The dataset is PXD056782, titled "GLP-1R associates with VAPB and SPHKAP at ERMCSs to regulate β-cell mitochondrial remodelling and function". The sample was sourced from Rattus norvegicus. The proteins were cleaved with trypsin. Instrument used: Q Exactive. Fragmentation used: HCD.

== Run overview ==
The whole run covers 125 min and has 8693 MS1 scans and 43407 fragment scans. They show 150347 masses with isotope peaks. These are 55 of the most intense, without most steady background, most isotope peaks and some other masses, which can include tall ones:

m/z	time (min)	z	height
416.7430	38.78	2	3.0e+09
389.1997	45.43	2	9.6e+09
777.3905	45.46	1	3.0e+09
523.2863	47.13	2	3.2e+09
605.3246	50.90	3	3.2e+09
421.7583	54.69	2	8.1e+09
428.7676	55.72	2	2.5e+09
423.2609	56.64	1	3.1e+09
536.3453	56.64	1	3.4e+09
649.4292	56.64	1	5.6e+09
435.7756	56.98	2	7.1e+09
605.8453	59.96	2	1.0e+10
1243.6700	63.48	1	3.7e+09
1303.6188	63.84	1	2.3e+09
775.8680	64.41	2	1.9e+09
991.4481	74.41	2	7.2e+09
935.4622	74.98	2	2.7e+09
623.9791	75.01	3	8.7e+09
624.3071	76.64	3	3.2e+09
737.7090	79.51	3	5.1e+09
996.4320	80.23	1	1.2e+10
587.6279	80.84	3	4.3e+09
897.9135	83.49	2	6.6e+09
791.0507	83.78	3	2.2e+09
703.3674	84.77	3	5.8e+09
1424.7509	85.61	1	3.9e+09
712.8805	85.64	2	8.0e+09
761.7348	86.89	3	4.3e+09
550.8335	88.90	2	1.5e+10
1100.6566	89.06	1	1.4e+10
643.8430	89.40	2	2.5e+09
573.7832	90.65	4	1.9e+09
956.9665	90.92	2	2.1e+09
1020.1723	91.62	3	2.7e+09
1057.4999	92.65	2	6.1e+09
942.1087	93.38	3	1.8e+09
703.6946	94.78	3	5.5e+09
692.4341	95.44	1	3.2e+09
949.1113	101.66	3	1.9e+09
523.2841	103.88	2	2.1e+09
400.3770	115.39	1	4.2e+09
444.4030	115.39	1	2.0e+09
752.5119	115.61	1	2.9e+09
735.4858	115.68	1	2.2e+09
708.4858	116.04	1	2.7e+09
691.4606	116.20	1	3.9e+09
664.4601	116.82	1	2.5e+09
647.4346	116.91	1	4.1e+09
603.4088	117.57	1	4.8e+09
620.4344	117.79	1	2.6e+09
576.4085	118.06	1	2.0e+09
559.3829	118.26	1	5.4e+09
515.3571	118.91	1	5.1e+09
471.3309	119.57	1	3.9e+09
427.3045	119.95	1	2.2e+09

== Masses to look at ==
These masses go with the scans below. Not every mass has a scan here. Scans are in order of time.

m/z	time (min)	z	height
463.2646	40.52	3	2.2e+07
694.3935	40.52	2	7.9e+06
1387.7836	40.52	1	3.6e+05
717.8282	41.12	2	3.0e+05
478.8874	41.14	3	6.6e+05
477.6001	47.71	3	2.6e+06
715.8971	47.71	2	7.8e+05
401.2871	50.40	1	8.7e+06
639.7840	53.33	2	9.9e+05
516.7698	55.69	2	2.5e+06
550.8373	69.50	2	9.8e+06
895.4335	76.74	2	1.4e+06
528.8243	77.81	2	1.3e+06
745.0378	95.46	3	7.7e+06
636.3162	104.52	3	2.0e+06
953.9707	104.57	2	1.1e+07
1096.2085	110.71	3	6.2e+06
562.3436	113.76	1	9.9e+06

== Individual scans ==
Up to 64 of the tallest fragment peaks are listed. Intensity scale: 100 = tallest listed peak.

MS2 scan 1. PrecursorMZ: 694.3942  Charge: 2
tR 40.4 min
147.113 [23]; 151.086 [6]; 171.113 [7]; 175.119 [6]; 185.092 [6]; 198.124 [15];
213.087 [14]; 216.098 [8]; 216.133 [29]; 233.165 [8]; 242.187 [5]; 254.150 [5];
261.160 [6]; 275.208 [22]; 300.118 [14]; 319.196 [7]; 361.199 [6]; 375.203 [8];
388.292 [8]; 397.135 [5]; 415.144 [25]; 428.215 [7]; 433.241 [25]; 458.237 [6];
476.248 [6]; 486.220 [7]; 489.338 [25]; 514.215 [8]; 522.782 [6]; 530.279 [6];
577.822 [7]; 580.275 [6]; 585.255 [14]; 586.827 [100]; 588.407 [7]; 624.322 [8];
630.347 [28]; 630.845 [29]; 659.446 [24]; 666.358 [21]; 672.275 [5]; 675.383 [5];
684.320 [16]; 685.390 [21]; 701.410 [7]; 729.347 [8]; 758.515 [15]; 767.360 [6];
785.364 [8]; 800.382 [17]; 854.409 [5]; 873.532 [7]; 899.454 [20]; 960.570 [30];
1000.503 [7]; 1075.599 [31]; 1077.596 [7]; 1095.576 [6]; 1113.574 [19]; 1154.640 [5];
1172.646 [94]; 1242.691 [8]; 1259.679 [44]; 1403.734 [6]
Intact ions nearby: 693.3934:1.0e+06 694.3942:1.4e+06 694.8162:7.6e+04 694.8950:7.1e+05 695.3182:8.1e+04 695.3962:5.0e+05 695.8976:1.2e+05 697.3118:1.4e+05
Assignments:
147.11  y1 +K
275.21  y2 +K
388.29  y3 +L
489.34  y4 +T
588.41  y5 +V
659.45  y6 +A
758.52  y7 +V
873.53  y8 +D
960.57  y9 +S
1075.60  y10 +D
1172.65  y11 +P
586.83  y11^2
1259.68  y12 +S
630.35  y12^2
216.13  b2 +KS
428.22  b4 +PD
729.35  b7 +SDV
800.38  b8 +A
899.45  b9 +V
1000.50  b10 +T
1113.57  b11 +L
1154.64  y11-H2O
577.82  y11-H2O^2
198.12  b2-H2O
1095.58  b11-H2O
685.39  precursor-H2O^2
171.11  int VA
185.09  int SP
213.09  int PD
242.19  int LK
300.12  int SPD
415.14  int PDSD
514.22  int PDSDV
585.26  int PDSDVA
630.85  y12^2 M+1
Call: KSPDSDVAVTLKK
How sure: firm
Lower-ranked matches: none in contention

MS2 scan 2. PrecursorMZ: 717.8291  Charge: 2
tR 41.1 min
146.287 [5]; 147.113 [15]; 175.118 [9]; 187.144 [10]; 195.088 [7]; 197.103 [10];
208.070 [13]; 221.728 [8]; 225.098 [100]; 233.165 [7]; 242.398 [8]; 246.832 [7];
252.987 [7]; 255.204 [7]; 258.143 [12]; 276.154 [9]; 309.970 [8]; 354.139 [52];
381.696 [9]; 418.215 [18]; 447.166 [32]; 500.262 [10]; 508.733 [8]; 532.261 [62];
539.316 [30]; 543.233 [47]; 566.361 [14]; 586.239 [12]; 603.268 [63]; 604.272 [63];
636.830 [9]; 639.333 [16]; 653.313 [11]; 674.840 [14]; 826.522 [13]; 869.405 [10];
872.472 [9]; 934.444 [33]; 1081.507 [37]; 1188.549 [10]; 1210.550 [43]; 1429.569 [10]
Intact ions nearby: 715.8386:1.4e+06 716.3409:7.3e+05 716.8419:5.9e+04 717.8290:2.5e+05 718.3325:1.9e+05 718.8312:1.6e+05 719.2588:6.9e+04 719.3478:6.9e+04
Assignments:
147.11  y1 +K
276.15  y2 +E
934.44  y8
1081.51  y9 +F
1210.55  y10 +E
225.10  b2 +SH
354.14  b3 +E
258.14  y2-H2O
532.26  y9-H2O^2
197.10  a2
Call: SHEFTNSENLEK
How sure: good
Lower-ranked matches: none in contention

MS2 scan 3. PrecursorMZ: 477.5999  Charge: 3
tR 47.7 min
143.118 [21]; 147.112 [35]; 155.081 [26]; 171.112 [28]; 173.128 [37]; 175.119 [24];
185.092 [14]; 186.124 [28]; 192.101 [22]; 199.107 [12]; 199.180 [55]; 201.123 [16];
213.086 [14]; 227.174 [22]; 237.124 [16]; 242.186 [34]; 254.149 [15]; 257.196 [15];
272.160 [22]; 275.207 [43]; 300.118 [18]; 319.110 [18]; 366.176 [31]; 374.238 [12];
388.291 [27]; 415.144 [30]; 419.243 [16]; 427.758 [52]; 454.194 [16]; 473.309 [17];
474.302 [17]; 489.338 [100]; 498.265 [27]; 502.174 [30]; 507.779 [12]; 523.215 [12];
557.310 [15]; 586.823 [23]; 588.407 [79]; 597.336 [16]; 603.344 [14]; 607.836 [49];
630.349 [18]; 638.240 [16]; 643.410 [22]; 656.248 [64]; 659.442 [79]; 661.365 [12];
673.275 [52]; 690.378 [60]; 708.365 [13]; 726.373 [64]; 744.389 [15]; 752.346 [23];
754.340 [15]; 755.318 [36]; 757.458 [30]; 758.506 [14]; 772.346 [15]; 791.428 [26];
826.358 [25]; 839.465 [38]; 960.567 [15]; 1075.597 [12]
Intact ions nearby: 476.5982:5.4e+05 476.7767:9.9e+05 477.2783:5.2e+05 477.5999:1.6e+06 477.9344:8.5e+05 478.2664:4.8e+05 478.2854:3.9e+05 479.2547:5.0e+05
Compared with scan 1, the neutral mass is about 43.00 Da heavier. Shared peaks include scan 1's y4, y5, y6, y7, y9, y10, y11^2 and y12^2. Shifted by that mass: scan 1's b7 to 772.35.
Assignments:
147.11  y1 +K
275.21  y2 +K
388.29  y3 +L
489.34  y4 +T
588.41  y5 +V
659.44  y6 +A
758.51  y7 +V
960.57  y9 +SD
1075.60  y10 +D
586.82  y11^2 +P
630.35  y12^2 +S
673.28  b6
772.35  b7 +V
257.20  y2-H2O
454.19  b4-NH3
656.25  b6-NH3
754.34  b7-H2O
755.32  b7-NH3
826.36  b8-NH3
254.15  int AVT-H2O
272.16  int AVT
300.12  int SPD
415.14  int PDSD
Call: [Carbamyl]-KSPDSDVAVTLKK
How sure: good
Lower-ranked matches: none in contention

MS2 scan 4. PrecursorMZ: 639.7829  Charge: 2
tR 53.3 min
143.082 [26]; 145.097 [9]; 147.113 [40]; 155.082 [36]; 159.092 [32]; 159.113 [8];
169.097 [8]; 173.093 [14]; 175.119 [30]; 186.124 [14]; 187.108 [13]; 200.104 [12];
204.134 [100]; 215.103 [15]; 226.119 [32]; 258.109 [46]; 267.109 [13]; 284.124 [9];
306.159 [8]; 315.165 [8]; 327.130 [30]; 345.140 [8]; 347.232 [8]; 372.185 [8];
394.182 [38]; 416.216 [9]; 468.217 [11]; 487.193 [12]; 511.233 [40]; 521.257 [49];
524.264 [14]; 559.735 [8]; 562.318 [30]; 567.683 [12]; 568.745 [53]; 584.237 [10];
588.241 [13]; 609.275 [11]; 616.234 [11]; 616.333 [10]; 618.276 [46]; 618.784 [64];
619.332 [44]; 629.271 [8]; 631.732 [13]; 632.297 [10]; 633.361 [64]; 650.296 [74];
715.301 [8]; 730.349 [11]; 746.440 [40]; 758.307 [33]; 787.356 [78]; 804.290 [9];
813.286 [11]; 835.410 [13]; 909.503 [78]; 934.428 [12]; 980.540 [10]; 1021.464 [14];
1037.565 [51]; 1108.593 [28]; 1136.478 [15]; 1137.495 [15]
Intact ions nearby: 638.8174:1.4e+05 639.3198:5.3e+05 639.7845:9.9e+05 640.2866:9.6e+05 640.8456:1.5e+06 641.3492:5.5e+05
Assignments:
147.11  y1 +K
204.13  y2 +G
521.26  y5 +STE
650.30  y6 +E
787.36  y7 +H
394.18  y7^2
934.43  y8 +F
1021.46  y9 +S
511.23  y9^2
1136.48  y10 +D
568.75  y10^2
143.08  b1 +[Carbamyl]-V
258.11  b2 +D
345.14  b3 +S
629.27  b5 +FH
758.31  b6 +E
186.12  y2-H2O
187.11  y2-NH3
315.17  y3-H2O
416.22  y4-H2O
559.74  y10-H2O^2
327.13  b3-H2O
267.11  int HE
487.19  int DSFH
Call: [Carbamyl]-VDSFHESTEGK
How sure: good
Lower-ranked matches: none in contention

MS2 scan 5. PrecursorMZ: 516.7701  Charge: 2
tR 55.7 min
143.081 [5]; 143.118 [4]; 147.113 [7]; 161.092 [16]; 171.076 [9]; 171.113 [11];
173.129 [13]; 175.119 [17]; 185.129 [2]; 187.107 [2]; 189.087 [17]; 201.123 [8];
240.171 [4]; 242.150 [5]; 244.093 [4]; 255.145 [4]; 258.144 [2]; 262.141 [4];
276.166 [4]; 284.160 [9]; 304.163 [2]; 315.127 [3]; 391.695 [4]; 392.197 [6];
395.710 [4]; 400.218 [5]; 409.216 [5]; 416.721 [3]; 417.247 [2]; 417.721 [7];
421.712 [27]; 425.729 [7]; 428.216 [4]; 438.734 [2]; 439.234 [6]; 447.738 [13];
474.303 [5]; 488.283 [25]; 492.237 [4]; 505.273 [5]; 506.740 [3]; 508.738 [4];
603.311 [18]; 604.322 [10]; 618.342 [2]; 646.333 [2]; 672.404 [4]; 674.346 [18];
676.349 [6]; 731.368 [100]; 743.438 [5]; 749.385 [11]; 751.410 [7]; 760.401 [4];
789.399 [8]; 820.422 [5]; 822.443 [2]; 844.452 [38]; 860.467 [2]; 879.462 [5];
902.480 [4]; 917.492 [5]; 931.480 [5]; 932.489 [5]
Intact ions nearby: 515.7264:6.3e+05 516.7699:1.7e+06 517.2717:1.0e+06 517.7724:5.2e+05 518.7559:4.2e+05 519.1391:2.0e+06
Assignments:
175.12  y1 +R
304.16  y2 +E
417.25  y3 +L
488.28  y4 +A
603.31  y5 +D
674.35  y6 +A
731.37  y7 +G
844.45  y8 +L
931.48  y9 +S
189.09  b2 +TS
400.22  y3-NH3
171.08  b2-H2O
284.16  b3-H2O
161.09  a2
143.12  int LG-CO
171.11  int LG
173.13  int SL-CO
185.13  int AL
201.12  int SL
242.15  int LGA
244.09  int GAD
258.14  int SLG
932.49  y9 M+1
Call: TSLGADALER
How sure: firm
Lower-ranked matches: none in contention

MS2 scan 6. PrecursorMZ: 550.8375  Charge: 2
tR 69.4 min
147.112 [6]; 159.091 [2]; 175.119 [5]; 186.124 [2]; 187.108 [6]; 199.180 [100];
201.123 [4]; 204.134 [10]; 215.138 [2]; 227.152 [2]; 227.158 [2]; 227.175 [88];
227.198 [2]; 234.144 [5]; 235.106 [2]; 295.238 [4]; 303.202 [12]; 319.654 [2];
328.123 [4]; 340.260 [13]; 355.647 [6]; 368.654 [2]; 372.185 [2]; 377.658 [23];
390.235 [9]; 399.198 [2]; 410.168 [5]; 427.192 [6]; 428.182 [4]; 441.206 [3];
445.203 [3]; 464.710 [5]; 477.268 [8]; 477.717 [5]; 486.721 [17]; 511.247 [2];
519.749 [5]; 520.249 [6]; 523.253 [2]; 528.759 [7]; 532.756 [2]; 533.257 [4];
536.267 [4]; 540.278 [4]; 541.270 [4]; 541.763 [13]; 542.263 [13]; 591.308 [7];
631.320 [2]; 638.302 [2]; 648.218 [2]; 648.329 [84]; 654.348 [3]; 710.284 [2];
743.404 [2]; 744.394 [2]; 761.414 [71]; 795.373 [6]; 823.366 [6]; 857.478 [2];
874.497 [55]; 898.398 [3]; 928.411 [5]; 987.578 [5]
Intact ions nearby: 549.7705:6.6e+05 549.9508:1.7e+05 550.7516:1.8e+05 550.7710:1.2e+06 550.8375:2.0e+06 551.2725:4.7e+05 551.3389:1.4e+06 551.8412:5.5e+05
Assignments:
147.11  y1 +K
204.13  y2 +G
303.20  y3 +V
390.24  y4 +S
477.27  y5 +S
591.31  y6 +N
648.33  y7 +G
761.41  y8 +I
874.50  y9 +I
987.58  y10 +L
227.18  b2 +LL
340.26  b3 +I
186.12  y2-H2O
187.11  y2-NH3
743.40  y8-H2O
744.39  y8-NH3
857.48  y9-NH3
199.18  a2
372.19  int IGNS
Call: LLIIGNSSVGK
How sure: tentative
Lower-ranked matches: ILIIGNSSVGK - speculative; LLLIGNSSVGK - speculative
Mass alone cannot separate the I and L versions.

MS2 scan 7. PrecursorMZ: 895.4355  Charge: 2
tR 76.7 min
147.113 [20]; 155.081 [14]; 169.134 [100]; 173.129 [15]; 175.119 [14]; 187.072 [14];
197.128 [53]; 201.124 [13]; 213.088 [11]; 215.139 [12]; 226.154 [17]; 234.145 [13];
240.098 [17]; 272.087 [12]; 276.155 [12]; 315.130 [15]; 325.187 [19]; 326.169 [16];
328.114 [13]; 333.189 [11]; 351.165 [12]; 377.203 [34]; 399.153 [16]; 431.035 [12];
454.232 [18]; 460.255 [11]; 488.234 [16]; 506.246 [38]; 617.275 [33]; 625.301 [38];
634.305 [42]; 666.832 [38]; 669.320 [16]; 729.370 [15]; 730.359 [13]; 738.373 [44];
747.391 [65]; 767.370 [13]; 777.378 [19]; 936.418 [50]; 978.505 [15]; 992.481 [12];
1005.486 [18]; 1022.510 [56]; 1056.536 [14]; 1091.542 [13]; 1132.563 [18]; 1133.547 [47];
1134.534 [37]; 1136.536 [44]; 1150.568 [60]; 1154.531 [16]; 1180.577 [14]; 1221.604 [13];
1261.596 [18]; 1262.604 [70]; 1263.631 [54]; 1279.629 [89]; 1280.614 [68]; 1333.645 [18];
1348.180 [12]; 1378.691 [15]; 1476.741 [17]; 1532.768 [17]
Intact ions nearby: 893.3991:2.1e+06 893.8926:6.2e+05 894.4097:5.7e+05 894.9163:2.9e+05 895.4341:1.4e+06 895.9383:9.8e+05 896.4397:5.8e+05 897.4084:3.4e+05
Assignments:
147.11  y1 +K
276.16  y2 +E
377.20  y3 +T
506.25  y4 +E
634.31  y5 +Q
747.39  y6 +L
1022.51  y8 +QF
1150.57  y9 +Q
1279.63  y10 +E
1378.69  y11 +V
738.37  y12^2 +P
1532.77  y13 +G
187.07  b2 +AD
315.13  b4 +AG
488.23  y4-H2O
617.28  y5-NH3
729.37  y6-H2O
730.36  y6-NH3
1005.49  y8-NH3
1132.56  y9-H2O
1133.55  y9-NH3
1261.60  y10-H2O
1262.60  y10-NH3
240.10  b3-H2O
155.08  int GP
169.13  int PV-CO
197.13  int PV
325.19  int AGPV
326.17  int PVE
454.23  int PVEQ
Call: ADAGPVEQQFLQETEK
How sure: firm
Lower-ranked matches: none in contention

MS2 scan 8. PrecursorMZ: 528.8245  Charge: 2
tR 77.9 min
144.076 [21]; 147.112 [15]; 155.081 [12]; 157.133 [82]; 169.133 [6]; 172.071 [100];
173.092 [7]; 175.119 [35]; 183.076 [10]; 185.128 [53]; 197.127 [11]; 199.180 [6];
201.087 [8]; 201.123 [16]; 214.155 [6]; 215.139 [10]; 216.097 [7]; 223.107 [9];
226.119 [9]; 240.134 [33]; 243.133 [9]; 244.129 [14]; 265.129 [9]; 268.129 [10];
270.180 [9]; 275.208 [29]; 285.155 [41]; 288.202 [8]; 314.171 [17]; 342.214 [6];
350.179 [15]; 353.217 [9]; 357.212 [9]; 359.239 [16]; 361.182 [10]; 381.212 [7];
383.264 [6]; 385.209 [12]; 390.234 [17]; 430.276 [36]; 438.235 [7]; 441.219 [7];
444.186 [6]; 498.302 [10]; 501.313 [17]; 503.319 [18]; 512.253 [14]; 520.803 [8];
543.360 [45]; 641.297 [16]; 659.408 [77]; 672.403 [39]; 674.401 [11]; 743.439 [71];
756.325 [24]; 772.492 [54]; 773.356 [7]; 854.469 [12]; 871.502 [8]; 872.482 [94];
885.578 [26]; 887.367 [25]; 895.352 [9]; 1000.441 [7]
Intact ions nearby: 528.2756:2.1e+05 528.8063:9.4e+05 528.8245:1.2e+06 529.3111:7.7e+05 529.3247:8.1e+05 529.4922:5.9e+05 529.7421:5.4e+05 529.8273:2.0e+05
Assignments:
147.11  y1 +K
275.21  y2 +K
390.23  y3 +D
503.32  y4 +I
659.41  y6 +GV
772.49  y7 +L
885.58  y8 +I
172.07  b1 +[Carbamyl]-Q
285.16  b2 +I
268.13  b2-NH3
381.21  b3-NH3
438.24  b4-NH3
144.08  a1
270.18  int LGV
357.21  int IDK
383.26  int ILGV
385.21  int GVID
Call: [Carbamyl]-QILGVIDKK
How sure: good
Lower-ranked matches: none in contention

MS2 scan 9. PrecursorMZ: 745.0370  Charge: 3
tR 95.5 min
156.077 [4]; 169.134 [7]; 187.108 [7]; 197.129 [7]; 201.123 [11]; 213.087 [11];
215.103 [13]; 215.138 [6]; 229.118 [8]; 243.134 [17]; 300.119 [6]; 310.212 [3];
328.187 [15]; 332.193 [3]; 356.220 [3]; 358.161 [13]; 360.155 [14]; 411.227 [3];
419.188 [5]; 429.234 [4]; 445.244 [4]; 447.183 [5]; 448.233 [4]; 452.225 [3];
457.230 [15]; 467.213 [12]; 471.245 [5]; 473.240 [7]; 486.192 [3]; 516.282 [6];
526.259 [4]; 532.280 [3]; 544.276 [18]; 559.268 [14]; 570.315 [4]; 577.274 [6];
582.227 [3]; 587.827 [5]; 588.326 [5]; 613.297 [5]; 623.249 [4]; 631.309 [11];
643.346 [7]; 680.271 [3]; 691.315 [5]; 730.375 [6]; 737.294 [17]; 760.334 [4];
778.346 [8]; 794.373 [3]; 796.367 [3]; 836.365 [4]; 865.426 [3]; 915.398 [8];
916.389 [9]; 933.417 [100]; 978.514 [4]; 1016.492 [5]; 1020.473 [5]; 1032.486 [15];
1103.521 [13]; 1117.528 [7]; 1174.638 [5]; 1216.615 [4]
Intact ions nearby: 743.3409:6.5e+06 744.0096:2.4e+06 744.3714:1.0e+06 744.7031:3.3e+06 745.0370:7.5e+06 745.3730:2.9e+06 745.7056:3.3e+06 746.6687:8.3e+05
Assignments:
452.23  y3 +YNR
794.37  y7
1020.47  y9 +PE
1117.53  y10 +P
559.27  y10^2
187.11  b2 +SV
Call: SVTFSPDLGPIPPEGLGDYNR as its M+2 isotope
How sure: tentative
Lower-ranked matches: none in contention

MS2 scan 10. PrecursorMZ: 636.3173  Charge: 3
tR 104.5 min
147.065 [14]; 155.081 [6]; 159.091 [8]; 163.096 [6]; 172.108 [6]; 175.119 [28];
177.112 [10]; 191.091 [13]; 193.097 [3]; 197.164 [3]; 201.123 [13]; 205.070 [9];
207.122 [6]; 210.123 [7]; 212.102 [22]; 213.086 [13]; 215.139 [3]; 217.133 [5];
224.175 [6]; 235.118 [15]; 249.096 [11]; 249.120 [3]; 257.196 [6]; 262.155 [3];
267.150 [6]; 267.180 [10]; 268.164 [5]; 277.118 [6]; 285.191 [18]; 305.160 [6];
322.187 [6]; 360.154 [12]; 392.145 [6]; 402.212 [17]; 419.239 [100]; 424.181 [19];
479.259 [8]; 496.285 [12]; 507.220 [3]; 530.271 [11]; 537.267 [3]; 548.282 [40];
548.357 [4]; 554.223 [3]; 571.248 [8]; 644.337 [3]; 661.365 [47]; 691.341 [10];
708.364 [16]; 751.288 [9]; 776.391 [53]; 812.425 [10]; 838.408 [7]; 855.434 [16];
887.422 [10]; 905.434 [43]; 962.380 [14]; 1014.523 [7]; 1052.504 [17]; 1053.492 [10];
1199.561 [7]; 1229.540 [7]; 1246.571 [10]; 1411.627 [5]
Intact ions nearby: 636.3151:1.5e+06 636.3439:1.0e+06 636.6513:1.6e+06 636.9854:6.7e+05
Assignments:
175.12  y1 +R
322.19  y2 +F
419.24  y3 +P
210.12  y3^2
548.28  y4 +E
661.37  y5 +L
776.39  y6 +D
905.43  y7 +E
1052.50  y8 +F
1199.56  y9 +F
172.11  b1 +[Carbamyl]-K
285.19  b2 +I
496.29  b4 +PN
708.36  b6 +PD
855.43  b7 +F
1246.57  b10 +FED
305.16  y2-NH3
402.21  y3-NH3
530.27  y4-H2O
644.34  y5-NH3
887.42  y7-H2O
267.18  b2-H2O
268.16  b2-NH3
479.26  b4-NH3
691.34  b6-NH3
838.41  b7-NH3
1229.54  b10-NH3
257.20  a2
212.10  int PN
213.09  int PD
277.12  int FE
360.15  int PDF
392.15  int FED
424.18  int PNPD
507.22  int PDFF
571.25  int PNPDF
751.29  int PDFFED
Call: [Carbamyl]-KIPNPDFFEDLEPFR
How sure: good
Lower-ranked matches: none in contention

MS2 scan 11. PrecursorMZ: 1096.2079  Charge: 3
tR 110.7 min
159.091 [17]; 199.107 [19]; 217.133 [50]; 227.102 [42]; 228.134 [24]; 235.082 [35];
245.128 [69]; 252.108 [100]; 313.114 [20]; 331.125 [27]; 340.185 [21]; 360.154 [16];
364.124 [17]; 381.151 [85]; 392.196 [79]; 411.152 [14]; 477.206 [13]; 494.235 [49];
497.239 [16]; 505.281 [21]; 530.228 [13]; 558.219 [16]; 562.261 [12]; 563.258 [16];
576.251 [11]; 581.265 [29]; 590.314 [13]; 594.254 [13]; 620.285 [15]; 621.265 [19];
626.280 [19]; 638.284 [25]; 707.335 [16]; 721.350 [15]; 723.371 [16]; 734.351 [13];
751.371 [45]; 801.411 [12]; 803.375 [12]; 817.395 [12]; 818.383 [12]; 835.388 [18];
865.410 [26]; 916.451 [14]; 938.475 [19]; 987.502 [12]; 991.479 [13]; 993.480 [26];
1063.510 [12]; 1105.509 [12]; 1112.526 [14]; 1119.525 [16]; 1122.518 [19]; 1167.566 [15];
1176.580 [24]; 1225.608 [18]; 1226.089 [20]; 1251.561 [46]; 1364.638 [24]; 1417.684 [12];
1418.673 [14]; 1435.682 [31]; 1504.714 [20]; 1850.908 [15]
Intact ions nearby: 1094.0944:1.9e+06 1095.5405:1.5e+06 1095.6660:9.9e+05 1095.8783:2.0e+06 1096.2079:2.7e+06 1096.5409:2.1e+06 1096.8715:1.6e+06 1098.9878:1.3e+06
Assignments:
252.11  b2 +NH
381.15  b3 +E
494.24  b4 +L
581.27  b5 +S
638.28  b6 +G
751.37  b7 +L
865.41  b8 +N
993.48  b9 +Q
497.24  b9^2
1122.52  b10 +E
1251.56  b11 +E
626.28  b11^2
1364.64  b12 +L
1435.68  b13 +A
235.08  b2-NH3
364.12  b3-NH3
477.21  b4-NH3
563.26  b5-H2O
621.27  b6-NH3
734.35  b7-NH3
723.37  a7
199.11  int PE-CO
217.13  int PF-CO
227.10  int PE
228.13  int LN
245.13  int PF
313.11  int QSD-H2O
331.13  int QSD
340.19  int LPE
360.15  int DPF
392.20  int PFF
505.28  int PFFL
Call: NHELSGLNQEELACLLVQSDPFFLPEICK
How sure: good
Lower-ranked matches: none in contention

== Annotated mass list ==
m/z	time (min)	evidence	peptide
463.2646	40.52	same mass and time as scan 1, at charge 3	KSPDSDVAVTLKK
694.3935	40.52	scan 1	KSPDSDVAVTLKK
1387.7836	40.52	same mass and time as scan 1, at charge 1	KSPDSDVAVTLKK
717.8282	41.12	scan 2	SHEFTNSENLEK
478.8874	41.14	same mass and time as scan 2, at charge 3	SHEFTNSENLEK
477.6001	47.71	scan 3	[Carbamyl]-KSPDSDVAVTLKK
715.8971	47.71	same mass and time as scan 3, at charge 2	[Carbamyl]-KSPDSDVAVTLKK
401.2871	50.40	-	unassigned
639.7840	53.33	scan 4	[Carbamyl]-VDSFHESTEGK
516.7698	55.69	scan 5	TSLGADALER
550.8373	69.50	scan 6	LLIIGNSSVGK (I or L uncertain)
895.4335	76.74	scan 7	ADAGPVEQQFLQETEK
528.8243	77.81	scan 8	[Carbamyl]-QILGVIDKK
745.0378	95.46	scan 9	SVTFSPDLGPIPPEGLGDYNR as its M+2 isotope (uncertain)
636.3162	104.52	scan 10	[Carbamyl]-KIPNPDFFEDLEPFR
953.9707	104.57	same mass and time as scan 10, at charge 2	[Carbamyl]-KIPNPDFFEDLEPFR
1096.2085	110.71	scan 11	NHELSGLNQEELACLLVQSDPFFLPEICK
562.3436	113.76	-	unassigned